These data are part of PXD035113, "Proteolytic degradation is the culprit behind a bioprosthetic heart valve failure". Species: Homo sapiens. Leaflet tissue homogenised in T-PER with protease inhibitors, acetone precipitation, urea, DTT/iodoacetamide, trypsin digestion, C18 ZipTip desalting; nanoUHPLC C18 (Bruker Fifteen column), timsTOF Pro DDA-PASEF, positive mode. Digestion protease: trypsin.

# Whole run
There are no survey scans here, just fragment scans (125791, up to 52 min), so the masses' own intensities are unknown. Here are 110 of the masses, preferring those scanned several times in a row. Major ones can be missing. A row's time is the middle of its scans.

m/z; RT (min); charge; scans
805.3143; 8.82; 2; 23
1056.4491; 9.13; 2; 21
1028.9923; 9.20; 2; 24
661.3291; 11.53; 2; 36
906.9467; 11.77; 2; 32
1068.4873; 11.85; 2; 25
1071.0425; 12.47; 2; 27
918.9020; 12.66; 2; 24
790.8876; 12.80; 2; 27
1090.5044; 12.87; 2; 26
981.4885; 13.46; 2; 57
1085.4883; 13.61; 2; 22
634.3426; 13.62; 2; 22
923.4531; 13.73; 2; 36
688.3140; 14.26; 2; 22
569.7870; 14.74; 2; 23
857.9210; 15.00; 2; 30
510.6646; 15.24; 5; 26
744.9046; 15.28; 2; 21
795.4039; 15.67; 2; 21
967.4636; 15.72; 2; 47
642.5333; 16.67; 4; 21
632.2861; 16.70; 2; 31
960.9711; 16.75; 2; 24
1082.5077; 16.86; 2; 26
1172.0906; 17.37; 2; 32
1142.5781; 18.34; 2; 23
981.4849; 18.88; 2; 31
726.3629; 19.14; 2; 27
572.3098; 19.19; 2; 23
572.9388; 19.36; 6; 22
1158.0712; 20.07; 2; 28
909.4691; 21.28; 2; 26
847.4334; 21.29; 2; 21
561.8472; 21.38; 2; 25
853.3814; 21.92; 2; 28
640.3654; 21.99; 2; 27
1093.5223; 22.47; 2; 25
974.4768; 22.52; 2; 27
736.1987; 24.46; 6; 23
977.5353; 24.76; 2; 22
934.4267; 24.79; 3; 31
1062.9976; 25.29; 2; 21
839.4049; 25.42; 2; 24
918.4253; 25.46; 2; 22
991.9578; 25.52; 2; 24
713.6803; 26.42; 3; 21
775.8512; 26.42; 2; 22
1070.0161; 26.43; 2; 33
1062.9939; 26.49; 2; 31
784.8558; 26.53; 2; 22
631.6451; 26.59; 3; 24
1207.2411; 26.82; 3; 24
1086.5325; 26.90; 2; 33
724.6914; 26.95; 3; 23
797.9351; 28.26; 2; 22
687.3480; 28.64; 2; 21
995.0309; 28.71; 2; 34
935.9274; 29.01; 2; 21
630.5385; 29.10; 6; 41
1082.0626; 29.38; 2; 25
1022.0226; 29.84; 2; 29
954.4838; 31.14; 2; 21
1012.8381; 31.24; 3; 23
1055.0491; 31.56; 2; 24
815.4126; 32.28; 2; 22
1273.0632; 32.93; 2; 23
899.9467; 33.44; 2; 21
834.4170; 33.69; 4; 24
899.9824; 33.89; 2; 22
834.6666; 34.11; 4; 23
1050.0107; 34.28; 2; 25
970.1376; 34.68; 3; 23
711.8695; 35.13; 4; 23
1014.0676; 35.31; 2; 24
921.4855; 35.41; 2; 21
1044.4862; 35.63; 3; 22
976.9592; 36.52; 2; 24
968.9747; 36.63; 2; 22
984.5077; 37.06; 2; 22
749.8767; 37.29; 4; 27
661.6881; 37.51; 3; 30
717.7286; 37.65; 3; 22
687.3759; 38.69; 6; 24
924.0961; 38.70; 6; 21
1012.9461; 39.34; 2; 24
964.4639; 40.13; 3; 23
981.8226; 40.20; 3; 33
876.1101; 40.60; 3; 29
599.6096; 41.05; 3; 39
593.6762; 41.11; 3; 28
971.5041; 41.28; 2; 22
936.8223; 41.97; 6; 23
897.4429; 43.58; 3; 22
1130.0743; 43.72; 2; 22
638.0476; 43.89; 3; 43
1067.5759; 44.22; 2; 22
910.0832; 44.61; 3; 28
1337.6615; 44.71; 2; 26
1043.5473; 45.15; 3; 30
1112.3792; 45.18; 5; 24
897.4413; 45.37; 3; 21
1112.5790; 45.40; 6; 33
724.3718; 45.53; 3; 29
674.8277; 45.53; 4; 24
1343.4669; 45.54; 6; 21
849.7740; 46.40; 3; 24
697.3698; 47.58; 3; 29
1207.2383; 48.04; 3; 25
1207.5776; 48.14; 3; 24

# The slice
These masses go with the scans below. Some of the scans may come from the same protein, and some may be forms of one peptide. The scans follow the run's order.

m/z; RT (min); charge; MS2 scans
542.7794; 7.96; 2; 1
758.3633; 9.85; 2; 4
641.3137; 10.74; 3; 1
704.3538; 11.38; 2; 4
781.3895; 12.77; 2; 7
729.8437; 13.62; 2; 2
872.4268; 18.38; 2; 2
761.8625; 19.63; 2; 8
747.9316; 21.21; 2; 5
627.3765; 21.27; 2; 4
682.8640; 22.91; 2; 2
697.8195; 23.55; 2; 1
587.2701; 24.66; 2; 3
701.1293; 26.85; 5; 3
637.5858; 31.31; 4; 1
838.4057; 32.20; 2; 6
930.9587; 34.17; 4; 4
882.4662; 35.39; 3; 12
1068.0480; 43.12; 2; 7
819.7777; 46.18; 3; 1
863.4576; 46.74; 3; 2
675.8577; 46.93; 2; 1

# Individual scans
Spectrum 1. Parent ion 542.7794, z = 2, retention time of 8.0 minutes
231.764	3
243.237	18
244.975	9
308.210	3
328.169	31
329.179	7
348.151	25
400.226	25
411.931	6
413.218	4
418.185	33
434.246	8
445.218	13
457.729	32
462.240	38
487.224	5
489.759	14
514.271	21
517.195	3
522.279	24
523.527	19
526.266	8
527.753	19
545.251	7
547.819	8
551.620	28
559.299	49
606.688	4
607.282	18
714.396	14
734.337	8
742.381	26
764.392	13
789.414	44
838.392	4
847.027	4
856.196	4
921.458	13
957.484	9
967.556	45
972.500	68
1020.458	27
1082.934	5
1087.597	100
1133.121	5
What each peak is: none
Proposed peptide: none found

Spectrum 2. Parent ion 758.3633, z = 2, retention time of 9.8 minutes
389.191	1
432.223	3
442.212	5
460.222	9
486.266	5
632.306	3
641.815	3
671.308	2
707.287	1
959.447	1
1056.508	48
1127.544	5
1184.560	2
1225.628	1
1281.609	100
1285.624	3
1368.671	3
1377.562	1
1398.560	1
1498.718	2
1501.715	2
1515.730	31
What each peak is: y4 at 486.27; y10 at 959.45; y11 at 1056.51; y12 at 1127.54; y13 at 1184.56; y14 at 1281.61; y15 at 1368.67; b5 at 460.22; b8 at 671.31; y14-H2O²⁺ at 632.31; b5-H2O at 442.21; a5 at 432.22
Proposed peptide: FSPGAPGGSGSQPNQK
Confidence: very high, 99%
Also possible: n/a

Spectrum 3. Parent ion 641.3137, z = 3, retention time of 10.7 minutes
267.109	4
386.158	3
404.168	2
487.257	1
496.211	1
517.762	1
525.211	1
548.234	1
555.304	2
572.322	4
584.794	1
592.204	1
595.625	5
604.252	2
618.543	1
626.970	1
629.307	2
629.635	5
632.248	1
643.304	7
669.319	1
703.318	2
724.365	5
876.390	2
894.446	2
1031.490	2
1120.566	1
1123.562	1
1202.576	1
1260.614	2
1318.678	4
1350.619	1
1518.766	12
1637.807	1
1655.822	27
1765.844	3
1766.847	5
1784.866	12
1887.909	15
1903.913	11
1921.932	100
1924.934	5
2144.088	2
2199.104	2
What each peak is: y5 at 572.32; y10 at 1120.57; y12 at 1318.68; y13²⁺ at 724.37; y14 at 1518.77; y15 at 1655.82; y16 at 1784.87; y16³⁺ at 595.63; b2 at 267.11; b3 at 404.17; b5 at 604.25; b6 at 703.32; b12 at 1350.62; y5-NH3 at 555.30; y11-NH3 at 1202.58; y15-H2O at 1637.81; y16-H2O at 1766.85; b3-H2O at 386.16; prec at 1921.93
Proposed peptide: HEHAEVVFTANDSGPRR
Confidence: very high, 99%
Also possible: n/a

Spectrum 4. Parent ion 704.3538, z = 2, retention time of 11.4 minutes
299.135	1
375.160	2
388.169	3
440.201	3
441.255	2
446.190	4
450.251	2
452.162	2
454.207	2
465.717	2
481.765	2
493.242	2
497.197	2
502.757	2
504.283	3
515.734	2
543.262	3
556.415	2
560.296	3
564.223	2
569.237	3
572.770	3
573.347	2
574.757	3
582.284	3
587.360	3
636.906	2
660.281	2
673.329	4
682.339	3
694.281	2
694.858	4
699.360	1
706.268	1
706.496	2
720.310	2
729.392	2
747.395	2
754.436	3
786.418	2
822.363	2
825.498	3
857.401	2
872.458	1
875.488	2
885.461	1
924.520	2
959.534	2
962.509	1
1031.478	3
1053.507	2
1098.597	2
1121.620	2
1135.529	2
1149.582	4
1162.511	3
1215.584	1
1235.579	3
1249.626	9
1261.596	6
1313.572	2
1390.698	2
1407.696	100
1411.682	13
What each peak is: y5 at 587.36; y6 at 747.40; y7 at 875.49; y8 at 962.51; y8²⁺ at 481.77; y11 at 1249.63; b5 at 446.19; b10 at 1031.48; b11 at 1162.51; b12 at 1261.60; b4-H2O at 299.14; b11-H2O²⁺ at 572.77; prec at 1407.70
Proposed peptide: TGTGESKC[Carbamidomethyl]PLMVK
Confidence: very high, 99%
Also possible: n/a

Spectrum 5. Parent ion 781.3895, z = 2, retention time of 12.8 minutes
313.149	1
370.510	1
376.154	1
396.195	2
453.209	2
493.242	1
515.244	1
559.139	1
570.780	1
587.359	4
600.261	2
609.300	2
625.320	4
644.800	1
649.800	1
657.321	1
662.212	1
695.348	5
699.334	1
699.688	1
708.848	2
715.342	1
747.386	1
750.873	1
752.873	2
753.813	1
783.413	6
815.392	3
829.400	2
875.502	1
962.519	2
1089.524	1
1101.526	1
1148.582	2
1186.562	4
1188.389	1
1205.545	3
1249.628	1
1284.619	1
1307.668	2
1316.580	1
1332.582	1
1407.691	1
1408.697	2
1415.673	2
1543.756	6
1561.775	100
Compared with scan 4, this peptide measures about 154.07 Da heavier. Shared peaks include that scan's y5, y6, y8 and y11. Moved by the same mass: that scan's b5 to 600.26 (b7 here), b11 to 1316.58 (b13 here), b12 to 1415.67 (b14 here).
What each peak is: y5 at 587.36; y6 at 747.39; y8 at 962.52; y10 at 1148.58; y11 at 1249.63; y11²⁺ at 625.32; y13 at 1407.69; y14²⁺ at 752.87; b4 at 313.15; b7 at 600.26; b9 at 815.39; b13 at 1316.58; b14 at 1415.67; y13-H2O²⁺ at 695.35; b5-H2O at 396.20; b6-H2O at 453.21; b13-H2O²⁺ at 649.80; b14-H2O²⁺ at 699.33; prec at 1561.78
Proposed peptide: GPTGTGESKC[Carbamidomethyl]PLMVK
Confidence: very high, 99%
Also possible: n/a

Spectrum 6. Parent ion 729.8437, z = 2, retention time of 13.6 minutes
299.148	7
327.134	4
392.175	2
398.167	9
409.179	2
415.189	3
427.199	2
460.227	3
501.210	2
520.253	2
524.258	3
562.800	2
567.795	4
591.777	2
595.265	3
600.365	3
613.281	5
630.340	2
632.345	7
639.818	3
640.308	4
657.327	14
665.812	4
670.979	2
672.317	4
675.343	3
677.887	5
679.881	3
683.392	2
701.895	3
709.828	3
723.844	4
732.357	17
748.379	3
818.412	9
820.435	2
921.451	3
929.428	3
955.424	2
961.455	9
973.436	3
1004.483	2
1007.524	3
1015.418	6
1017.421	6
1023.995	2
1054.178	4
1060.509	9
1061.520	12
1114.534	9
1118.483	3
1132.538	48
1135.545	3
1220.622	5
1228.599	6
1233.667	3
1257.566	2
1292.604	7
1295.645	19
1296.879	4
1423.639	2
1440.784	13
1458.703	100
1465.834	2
What each peak is: y5 at 632.35; y7 at 818.41; y8 at 1004.48; y9 at 1061.52; y10 at 1132.54; b2 at 327.13; b3 at 398.17; b8 at 955.42; b9 at 1118.48; y10-H2O at 1114.53
Proposed peptide: YYAGWADKYHGK
Confidence: very high, 99%
Also possible: n/a

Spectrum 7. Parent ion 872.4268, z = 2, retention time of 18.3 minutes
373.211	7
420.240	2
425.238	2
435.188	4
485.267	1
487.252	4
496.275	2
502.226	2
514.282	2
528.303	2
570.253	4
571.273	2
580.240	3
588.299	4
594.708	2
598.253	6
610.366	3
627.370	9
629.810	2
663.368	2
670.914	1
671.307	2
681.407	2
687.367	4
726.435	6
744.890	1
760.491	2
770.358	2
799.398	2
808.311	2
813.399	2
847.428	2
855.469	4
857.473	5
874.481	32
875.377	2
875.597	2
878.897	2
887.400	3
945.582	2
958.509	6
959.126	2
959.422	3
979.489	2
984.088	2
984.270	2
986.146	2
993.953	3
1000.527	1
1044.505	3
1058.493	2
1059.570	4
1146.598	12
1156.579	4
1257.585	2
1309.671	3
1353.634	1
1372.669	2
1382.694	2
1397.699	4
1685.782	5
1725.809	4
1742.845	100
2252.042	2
What each peak is: y3 at 373.21; y4 at 487.25; y5 at 588.30; y6 at 687.37; y8 at 857.47; y9 at 958.51; y10 at 1059.57; y11 at 1146.60; y12 at 1309.67; b4 at 435.19; b5 at 598.25; y5-NH3 at 571.27; y8-H2O²⁺ at 420.24; b5-H2O at 580.24; b13-H2O at 1353.63; a5 at 570.25
Proposed peptide: SPYSYSTTAVVTNPKE
Confidence: very high, 99%
Also possible: n/a

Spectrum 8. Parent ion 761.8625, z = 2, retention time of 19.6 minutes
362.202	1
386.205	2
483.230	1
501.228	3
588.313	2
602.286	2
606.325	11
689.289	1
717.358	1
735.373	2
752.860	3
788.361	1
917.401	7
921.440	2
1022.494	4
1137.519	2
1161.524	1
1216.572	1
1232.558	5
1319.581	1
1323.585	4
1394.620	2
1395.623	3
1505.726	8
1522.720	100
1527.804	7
What each peak is: y4 at 362.20; y6 at 606.33; y7 at 735.37; y8 at 921.44; y9 at 1022.49; y10 at 1137.52; y12 at 1323.59; y13 at 1394.62; b4 at 386.21; b5 at 501.23; b6 at 602.29; b7 at 788.36; b8 at 917.40; b10 at 1161.52; b11 at 1232.56; b12 at 1319.58; y6-H2O at 588.31; y7-H2O at 717.36; y13-NH3²⁺ at 689.29; prec-H2O²⁺ at 752.86; prec at 1522.72; y13 13C at 1395.62
Proposed peptide: KAADDTWEPFASGK
Confidence: very high, 99%
Also possible: n/a

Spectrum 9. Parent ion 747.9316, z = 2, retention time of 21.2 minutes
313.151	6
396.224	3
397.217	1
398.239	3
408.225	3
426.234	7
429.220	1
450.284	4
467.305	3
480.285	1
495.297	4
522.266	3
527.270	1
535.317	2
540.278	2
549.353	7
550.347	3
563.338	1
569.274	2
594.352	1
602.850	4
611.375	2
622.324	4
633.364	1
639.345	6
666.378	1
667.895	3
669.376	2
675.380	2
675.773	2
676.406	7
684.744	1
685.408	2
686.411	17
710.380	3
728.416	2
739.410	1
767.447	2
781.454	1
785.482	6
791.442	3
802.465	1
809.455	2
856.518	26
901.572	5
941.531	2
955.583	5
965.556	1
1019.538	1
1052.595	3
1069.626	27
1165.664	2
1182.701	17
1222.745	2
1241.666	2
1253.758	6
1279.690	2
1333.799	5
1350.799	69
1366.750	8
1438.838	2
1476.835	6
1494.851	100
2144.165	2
What each peak is: y3 at 450.28; y4 at 549.35; y5 at 686.41; y6 at 785.48; y7 at 856.52; y8 at 955.58; y9 at 1069.63; y9²⁺ at 535.32; y10 at 1182.70; y11 at 1253.76; y12 at 1350.80; b4 at 313.15; b5 at 426.23; b6 at 540.28; b7 at 639.35; b8 at 710.38; b9 at 809.46; y5-NH3 at 669.38; y9-NH3 at 1052.60; b5-H2O at 408.23; b6-H2O at 522.27; b7-NH3 at 622.32; b9-H2O at 791.44; a5 at 398.24; a9 at 781.45; prec-NH3²⁺ at 739.41; prec at 1494.85; int(PAIN) at 396.22
Proposed peptide: GSPAINVAVHVFRK
Confidence: very high, 99%
Also possible: n/a

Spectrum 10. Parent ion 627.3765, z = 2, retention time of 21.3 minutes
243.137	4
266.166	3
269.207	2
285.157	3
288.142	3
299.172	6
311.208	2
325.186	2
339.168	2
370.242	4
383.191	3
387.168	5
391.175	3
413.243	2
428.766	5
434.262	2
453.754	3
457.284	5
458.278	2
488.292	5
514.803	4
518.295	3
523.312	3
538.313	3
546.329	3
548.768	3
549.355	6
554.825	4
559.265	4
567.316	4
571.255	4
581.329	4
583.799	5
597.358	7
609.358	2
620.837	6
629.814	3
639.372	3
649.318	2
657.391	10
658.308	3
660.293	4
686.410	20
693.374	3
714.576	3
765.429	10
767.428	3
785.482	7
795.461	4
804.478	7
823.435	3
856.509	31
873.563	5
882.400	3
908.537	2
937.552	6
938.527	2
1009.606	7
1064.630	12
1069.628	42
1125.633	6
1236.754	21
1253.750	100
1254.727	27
Compared with scan 9, this peptide measures about 241.11 Da lighter. The peaks in common include that scan's y4, y5, y6, y7 and y9. Shifted by that mass: scan 9's b6 to 299.17 (b3 here).
What each peak is: y4 at 549.36; y5 at 686.41; y6 at 785.48; y7 at 856.51; y7²⁺ at 428.77; y9 at 1069.63; b3 at 299.17; b8 at 804.48; prec at 1253.75; int(NVA) at 285.16
Proposed peptide: AINVAVHVFRK
Confidence: very high, 99%
Also possible: n/a

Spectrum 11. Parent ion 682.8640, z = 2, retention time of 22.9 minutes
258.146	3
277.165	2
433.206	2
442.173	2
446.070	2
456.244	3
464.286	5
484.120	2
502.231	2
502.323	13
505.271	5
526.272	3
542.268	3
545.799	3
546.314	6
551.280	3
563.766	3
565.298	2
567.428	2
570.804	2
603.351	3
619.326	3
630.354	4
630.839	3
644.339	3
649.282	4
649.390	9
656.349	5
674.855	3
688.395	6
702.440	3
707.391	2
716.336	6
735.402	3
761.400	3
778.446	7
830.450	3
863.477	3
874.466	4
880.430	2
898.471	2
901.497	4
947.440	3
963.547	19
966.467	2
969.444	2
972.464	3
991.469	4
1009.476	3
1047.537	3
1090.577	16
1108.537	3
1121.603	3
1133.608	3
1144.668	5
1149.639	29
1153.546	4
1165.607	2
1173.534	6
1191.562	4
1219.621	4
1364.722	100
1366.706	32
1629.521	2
What each peak is: y4 at 502.32; y5 at 649.39; y6 at 778.45; y8 at 963.55; y9 at 1149.64; b6 at 716.34; y2-H2O at 258.15; y6-NH3 at 761.40; y10-H2O²⁺ at 630.35; y10-NH3²⁺ at 630.84; b4-NH3 at 442.17; prec at 1364.72
Proposed peptide: SQWGKEFLIEK
Confidence: very high, 99%
Also possible: n/a

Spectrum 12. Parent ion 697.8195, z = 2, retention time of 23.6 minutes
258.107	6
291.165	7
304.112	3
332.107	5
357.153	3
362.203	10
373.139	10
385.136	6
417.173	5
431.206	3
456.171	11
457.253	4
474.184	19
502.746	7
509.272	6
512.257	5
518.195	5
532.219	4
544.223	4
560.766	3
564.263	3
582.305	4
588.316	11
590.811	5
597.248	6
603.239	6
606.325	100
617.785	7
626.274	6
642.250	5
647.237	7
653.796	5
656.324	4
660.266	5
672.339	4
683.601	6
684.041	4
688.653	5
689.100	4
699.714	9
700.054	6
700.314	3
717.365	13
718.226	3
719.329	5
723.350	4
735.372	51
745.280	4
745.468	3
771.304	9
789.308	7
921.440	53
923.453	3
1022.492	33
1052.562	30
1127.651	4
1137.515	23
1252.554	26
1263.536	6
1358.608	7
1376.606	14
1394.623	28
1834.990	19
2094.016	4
Relative to scan 8, the neutral mass is about 128.09 Da lighter. Shared peaks include scan 8's y4, y6, y7, y8, y9 and y10. Shifted by that mass: that scan's b5 to 373.14 (b4 here), b7 to 660.27 (b6 here), b8 to 789.31 (b7 here).
What each peak is: y3 at 291.17; y4 at 362.20; y5 at 509.27; y6 at 606.33; y7 at 735.37; y8 at 921.44; y9 at 1022.49; y10 at 1137.52; y11 at 1252.55; b3 at 258.11; b4 at 373.14; b5 at 474.18; b6 at 660.27; b7 at 789.31; y6-H2O at 588.32; y7-H2O at 717.37; y9-H2O²⁺ at 502.75; y12-NH3²⁺ at 653.80; b5-H2O at 456.17; b6-H2O at 642.25; b7-H2O at 771.30; prec at 1394.62; int(DDT) at 332.11
Proposed peptide: AADDTWEPFASGK
Confidence: high, 90%
Also possible: n/a

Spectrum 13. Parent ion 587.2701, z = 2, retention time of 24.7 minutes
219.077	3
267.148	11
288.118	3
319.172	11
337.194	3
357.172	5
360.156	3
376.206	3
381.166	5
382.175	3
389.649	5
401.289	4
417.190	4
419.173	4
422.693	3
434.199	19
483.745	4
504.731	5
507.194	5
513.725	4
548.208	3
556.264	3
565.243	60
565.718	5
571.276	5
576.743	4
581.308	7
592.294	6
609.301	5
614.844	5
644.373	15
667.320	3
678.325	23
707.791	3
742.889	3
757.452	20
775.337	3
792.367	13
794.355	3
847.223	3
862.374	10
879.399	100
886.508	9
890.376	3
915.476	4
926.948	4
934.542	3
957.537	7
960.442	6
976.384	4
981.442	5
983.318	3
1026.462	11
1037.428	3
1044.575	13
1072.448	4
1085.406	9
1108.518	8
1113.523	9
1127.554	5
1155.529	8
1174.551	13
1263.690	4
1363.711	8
What each peak is: y3 at 319.17; y4 at 434.20; y5 at 565.24; y6 at 678.33; y7 at 792.37; y8 at 879.40; y9 at 1026.46; b3 at 382.18; b5 at 609.30; y5-NH3 at 548.21; y7-NH3 at 775.34; y8-NH3 at 862.37; y9-H2O²⁺ at 504.73; a2 at 267.15; a5 at 581.31; int(LMD) at 360.16
Proposed peptide: FFSNLMDSGR
Confidence: very high, 99%
Also possible: n/a

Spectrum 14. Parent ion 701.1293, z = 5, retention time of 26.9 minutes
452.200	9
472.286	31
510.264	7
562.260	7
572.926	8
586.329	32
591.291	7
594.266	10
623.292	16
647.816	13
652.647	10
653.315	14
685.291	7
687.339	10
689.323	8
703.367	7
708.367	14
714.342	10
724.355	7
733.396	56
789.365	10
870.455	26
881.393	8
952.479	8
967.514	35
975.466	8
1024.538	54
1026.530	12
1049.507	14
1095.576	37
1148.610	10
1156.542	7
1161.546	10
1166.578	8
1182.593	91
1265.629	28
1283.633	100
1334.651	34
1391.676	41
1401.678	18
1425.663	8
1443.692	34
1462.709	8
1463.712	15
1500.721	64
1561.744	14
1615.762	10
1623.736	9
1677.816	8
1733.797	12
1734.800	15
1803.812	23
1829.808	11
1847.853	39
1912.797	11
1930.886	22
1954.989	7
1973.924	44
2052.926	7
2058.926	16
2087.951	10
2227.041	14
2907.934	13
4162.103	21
What each peak is: y4 at 472.29; y5 at 586.33; y6 at 733.40; y7 at 870.46; y8 at 967.51; y9 at 1024.54; y10 at 1095.58; y11 at 1182.59; y12 at 1283.63; y13 at 1443.69; y14 at 1500.72; y20 at 2087.95; y30²⁺ at 1615.76; b7 at 708.37; b10 at 1049.51; b14 at 1561.74; b16 at 1733.80; b17 at 1847.85; b18 at 1930.89; b20 at 2058.93; y12-H2O at 1265.63; y13-H2O at 1425.66; b17-H2O at 1829.81; b16 13C at 1734.80
Proposed peptide: GLTEGLHGFHVHEFGDNT[Dehydrated]AGC[Carbamidomethyl]TSAGPHFNPLSR
Confidence: moderate, 65%
Also possible: GLTEGLHGFHVHEFGDNTAGC[Carbamidomethyl]T[Dehydrated]SAGPHFNPLSR (very low, 10%); GLTEGLHGFHVHEFGD[Dehydrated]NTAGC[Carbamidomethyl]TSAGPHFNPLSR (very low, 10%)
These differ only in where the modification sits.

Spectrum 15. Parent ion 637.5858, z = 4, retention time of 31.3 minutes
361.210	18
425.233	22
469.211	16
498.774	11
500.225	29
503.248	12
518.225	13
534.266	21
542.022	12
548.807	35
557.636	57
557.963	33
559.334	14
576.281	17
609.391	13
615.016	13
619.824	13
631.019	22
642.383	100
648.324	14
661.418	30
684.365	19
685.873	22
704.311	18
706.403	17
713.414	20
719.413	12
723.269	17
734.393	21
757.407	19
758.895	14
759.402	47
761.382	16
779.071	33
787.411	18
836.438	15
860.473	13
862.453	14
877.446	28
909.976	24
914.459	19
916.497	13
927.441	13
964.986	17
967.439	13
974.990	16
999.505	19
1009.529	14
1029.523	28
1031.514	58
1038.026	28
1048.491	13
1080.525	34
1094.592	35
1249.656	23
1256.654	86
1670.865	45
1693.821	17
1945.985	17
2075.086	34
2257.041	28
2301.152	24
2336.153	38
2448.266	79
What each peak is: y3 at 361.21; y6 at 642.38; y7 at 757.41; y11 at 1256.65; y13²⁺ at 758.90; y14²⁺ at 787.41; y15 at 1670.87; y15³⁺ at 557.64; y18 at 2075.09; y18²⁺ at 1038.03; y20³⁺ at 779.07; y21 at 2448.27; b7 at 877.45; b9 at 1031.51; y9-NH3²⁺ at 498.77; y11-H2O²⁺ at 619.82; y17-H2O²⁺ at 964.99; y18-NH3²⁺ at 1029.52; int(MEKE) at 518.23
Proposed peptide: VLMEKEFPGFLENQKDPLAVDK
Confidence: high, 90%
Also possible: n/a

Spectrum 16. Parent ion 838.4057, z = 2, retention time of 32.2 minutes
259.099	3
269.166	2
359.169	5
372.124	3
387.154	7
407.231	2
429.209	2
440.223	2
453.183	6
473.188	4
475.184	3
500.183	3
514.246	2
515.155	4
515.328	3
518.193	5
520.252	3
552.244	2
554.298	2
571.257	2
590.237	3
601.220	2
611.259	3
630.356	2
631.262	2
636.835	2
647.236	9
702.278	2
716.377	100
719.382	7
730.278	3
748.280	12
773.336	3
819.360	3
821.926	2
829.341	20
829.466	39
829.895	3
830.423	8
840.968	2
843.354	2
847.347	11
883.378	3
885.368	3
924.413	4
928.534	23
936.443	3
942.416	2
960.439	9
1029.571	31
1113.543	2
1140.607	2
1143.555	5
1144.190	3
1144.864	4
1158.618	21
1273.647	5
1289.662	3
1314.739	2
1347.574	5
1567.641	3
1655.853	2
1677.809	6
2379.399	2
What each peak is: y4 at 520.25; y6 at 716.38; y7 at 829.47; y8 at 928.53; y9 at 1029.57; y10 at 1158.62; y11 at 1289.66; b4 at 387.15; b5 at 518.19; b6 at 647.24; b7 at 748.28; b8 at 847.35; b9 at 960.44; y10-H2O at 1140.61; b5-H2O at 500.18; b7-H2O at 730.28; b8-H2O at 829.34; b9-H2O at 942.42; a8 at 819.36; prec-NH3²⁺ at 829.90
Proposed peptide: GAEEMETVIPVDVMR
Confidence: very high, 99%
Also possible: n/a

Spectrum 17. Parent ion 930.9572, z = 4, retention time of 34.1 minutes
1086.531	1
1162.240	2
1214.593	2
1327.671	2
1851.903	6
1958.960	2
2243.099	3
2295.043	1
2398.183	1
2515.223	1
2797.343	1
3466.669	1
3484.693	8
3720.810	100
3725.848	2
What each peak is: y11 at 1214.59; y12 at 1327.67; y20²⁺ at 1086.53; y21 at 2243.10; y34 at 3484.69; y34³⁺ at 1162.24; b23 at 2295.04; y34-H2O at 3466.67; prec at 3720.81
Proposed peptide: HVGDLGNVTADKDGVADVSIEDSVISLSGDHC[Carbamidomethyl]IIGR
Confidence: low, 60%
Also possible: n/a

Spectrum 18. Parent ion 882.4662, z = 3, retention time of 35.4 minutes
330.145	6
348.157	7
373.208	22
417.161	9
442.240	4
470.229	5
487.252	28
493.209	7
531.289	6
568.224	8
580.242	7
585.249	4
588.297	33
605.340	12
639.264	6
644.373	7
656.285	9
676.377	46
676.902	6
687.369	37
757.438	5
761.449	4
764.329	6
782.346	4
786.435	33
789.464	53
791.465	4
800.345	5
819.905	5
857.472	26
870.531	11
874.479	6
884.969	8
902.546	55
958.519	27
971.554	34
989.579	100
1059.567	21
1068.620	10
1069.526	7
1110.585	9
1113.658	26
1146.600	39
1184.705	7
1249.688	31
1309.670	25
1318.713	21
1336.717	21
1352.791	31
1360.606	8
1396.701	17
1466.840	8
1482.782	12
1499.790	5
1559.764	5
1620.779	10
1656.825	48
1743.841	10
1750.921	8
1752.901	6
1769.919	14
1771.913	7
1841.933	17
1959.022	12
Against scan 7, this peptide measures about 901.54 Da heavier. The peaks in common include that scan's y4, y5, y6, y8, y9, y10, y11 and y12. Shifted by that mass: scan 7's b4 to 1336.72 (b12 here), b5 to 1499.79 (b13 here).
What each peak is: y3 at 373.21; y4 at 487.25; y5 at 588.30; y6 at 687.37; y7 at 786.44; y8 at 857.47; y9 at 958.52; y10 at 1059.57; y11 at 1146.60; y12 at 1309.67; y13 at 1396.70; y14 at 1559.76; y15 at 1656.83; y16 at 1743.84; b5 at 605.34; b6 at 676.38; b7 at 789.46; b8 at 902.55; b9 at 989.58; b11 at 1249.69; b12 at 1336.72; b13 at 1499.79; b18 at 1959.02; y4-NH3 at 470.23; y15-H2O²⁺ at 819.91; b10-H2O at 1068.62; b12-H2O at 1318.71; b17-H2O at 1841.93; int(SPY-H2O) at 330.15; int(SPY) at 348.16
Proposed peptide: RYTIAALLSPYSYSTTAVVTNPKE
Confidence: very high, 99%
Also possible: n/a

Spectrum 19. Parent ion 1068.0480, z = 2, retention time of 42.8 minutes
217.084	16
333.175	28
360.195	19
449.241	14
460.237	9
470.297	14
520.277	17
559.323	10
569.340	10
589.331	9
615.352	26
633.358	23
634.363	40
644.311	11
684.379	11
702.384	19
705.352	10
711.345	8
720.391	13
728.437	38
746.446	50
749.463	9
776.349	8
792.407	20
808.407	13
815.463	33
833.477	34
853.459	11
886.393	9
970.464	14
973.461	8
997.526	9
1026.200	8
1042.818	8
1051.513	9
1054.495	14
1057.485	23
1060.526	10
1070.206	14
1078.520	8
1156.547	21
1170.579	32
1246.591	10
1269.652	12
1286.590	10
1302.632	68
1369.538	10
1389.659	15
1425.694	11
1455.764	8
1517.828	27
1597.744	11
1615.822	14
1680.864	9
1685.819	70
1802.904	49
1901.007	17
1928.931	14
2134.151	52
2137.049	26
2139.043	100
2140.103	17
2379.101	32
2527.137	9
What each peak is: y3 at 333.18; y8 at 792.41; y12 at 1302.63; y13 at 1389.66; y15 at 1615.82; b4 at 449.24; b5 at 520.28; b6 at 633.36; b7 at 746.45; b8 at 833.48; b17 at 1802.90; y2-NH3 at 217.08; b3-H2O at 360.20; b6-H2O at 615.35; b7-H2O at 728.44; b8-H2O at 815.46; b16-H2O at 1685.82
Proposed peptide: YTIAALLSPYSYSTTAVVTN
Confidence: high, 90%
Also possible: n/a

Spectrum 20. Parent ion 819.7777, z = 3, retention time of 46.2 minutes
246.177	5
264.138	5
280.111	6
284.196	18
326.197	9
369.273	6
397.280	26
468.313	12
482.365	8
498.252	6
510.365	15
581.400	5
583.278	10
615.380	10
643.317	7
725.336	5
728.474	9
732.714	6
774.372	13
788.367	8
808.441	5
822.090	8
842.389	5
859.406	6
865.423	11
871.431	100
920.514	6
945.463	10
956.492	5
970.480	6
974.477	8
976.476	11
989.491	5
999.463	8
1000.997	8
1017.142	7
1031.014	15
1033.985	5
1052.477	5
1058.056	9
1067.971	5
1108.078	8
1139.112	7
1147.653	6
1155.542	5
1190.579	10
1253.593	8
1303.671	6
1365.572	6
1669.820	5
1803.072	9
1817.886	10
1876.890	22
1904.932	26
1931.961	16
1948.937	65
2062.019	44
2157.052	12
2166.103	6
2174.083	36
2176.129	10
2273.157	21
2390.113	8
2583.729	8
What each peak is: y16 at 1876.89; y17²⁺ at 974.48; y18²⁺ at 1031.01; y19 at 2174.08; y20 at 2273.16; b3 at 284.20; b4 at 397.28; b5 at 510.37; b6 at 581.40; y19-NH3 at 2157.05; a5 at 482.37
Proposed peptide: ALVILAK[Carbamidomethyl]GAEEM[Oxidation]ETVIPVDVMR
Confidence: very low, 10%
Also possible: ALVILAKGAE[Carbamidomethyl]EM[Oxidation]ETVIPVDVMR (very low, 5%); ALVILAKGAEE[Carbamidomethyl]M[Oxidation]ETVIPVDVMR (very low, 5%); ALVILAKGAEEM[Oxidation]E[Carbamidomethyl]TVIPVDVMR (very low, 5%)
These differ only in where the modification sits.

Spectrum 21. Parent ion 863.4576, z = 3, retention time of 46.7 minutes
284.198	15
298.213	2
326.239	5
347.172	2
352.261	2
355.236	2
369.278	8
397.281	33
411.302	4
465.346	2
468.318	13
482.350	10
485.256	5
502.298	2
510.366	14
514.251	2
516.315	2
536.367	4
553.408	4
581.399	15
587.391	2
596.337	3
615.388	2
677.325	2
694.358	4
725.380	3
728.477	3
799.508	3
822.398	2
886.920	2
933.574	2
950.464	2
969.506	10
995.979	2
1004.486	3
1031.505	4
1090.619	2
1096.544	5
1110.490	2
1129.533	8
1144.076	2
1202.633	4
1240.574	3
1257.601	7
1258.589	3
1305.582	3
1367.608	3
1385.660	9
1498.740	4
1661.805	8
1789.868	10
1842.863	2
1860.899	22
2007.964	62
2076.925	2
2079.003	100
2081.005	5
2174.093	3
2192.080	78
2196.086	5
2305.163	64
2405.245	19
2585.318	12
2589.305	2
What each peak is: y17 at 2007.96; y17²⁺ at 1004.49; y18 at 2079.00; y19 at 2192.08; y19²⁺ at 1096.54; y20 at 2305.16; y21²⁺ at 1202.63; b3 at 284.20; b4 at 397.28; b5 at 510.37; b6 at 581.40; b13²⁺ at 694.36; y17-NH3²⁺ at 995.98; y18-NH3²⁺ at 1031.51; y19-H2O at 2174.09; y20-H2O²⁺ at 1144.08; int(ILA) at 298.21; int(LVI) at 326.24
Proposed peptide: ALVILAKGAEEM[Dioxidation]ETVIPVDVM[Oxidation]RR
Confidence: very low, 25%
Also possible: ALVILAKGAEEM[Dioxidation]ETVIP[Oxidation]VDVMRR (very low, 10%)
These differ only in where the modification sits.

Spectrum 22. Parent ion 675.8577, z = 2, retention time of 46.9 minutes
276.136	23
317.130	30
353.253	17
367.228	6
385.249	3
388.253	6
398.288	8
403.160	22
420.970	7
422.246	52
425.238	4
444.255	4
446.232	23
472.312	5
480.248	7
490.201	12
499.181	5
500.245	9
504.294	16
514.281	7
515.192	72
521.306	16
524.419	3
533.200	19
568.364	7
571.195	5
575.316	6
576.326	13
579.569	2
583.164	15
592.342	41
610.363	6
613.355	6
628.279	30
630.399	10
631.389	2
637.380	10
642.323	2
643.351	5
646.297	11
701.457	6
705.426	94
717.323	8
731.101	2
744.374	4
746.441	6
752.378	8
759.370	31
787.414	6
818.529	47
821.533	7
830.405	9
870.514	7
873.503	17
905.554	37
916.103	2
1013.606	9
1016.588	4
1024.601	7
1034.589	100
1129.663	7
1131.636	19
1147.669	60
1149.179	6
What each peak is: y4 at 521.31; y5 at 592.34; y6 at 752.38; b6 at 759.37; b7 at 830.41; y5-NH3 at 575.32
Proposed peptide: DILKEC[Carbamidomethyl]ANFIK
Confidence: high, 90%
Also possible: n/a

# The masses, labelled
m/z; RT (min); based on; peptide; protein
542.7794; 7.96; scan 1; unassigned; -
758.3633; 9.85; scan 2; FSPGAPGGSGSQPNQK; ZYX
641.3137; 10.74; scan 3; HEHAEVVFTANDSGPRR; TTR
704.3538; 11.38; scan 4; TGTGESKC[Carbamidomethyl]PLMVK; TTR
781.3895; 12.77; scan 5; GPTGTGESKC[Carbamidomethyl]PLMVK; TTR
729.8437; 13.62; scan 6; YYAGWADKYHGK; ALDH2
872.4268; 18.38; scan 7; SPYSYSTTAVVTNPKE; TTR
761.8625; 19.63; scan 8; KAADDTWEPFASGK; TTR
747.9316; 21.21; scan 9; GSPAINVAVHVFRK; TTR
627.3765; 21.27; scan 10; AINVAVHVFRK; TTR
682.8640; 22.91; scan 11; SQWGKEFLIEK; C2
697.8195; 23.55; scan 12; AADDTWEPFASGK; TTR
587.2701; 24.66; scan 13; FFSNLMDSGR; PGM5
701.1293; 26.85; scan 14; GLTEGLHGFHVHEFGDNT[Dehydrated]AGC[Carbamidomethyl]TSAGPHFNPLSR (site uncertain); SOD1
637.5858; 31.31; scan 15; VLMEKEFPGFLENQKDPLAVDK; S100A10
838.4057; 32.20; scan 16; GAEEMETVIPVDVMR; PARK7
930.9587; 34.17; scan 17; HVGDLGNVTADKDGVADVSIEDSVISLSGDHC[Carbamidomethyl]IIGR (uncertain); SOD1, if the peptide is right
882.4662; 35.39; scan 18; RYTIAALLSPYSYSTTAVVTNPKE; TTR
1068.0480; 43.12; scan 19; YTIAALLSPYSYSTTAVVTN; TTR
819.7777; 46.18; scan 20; ALVILAK[Carbamidomethyl]GAEEM[Oxidation]ETVIPVDVMR (only a guess); PARK7, if the peptide is right
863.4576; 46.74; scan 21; ALVILAKGAEEM[Dioxidation]ETVIPVDVM[Oxidation]RR (only a guess); PARK7, if the peptide is right
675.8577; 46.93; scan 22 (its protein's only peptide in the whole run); DILKEC[Carbamidomethyl]ANFIK; SEMA3A (rests on one peptide)

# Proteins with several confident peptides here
- Scans 3, 4, 5, 7, 8, 9, 10, 12, 18 and 19: 10 peptides of Transthyretin (TTR, P02766). These scans cover residues 21-35, 42-68 and 108-147 of its 147 residues.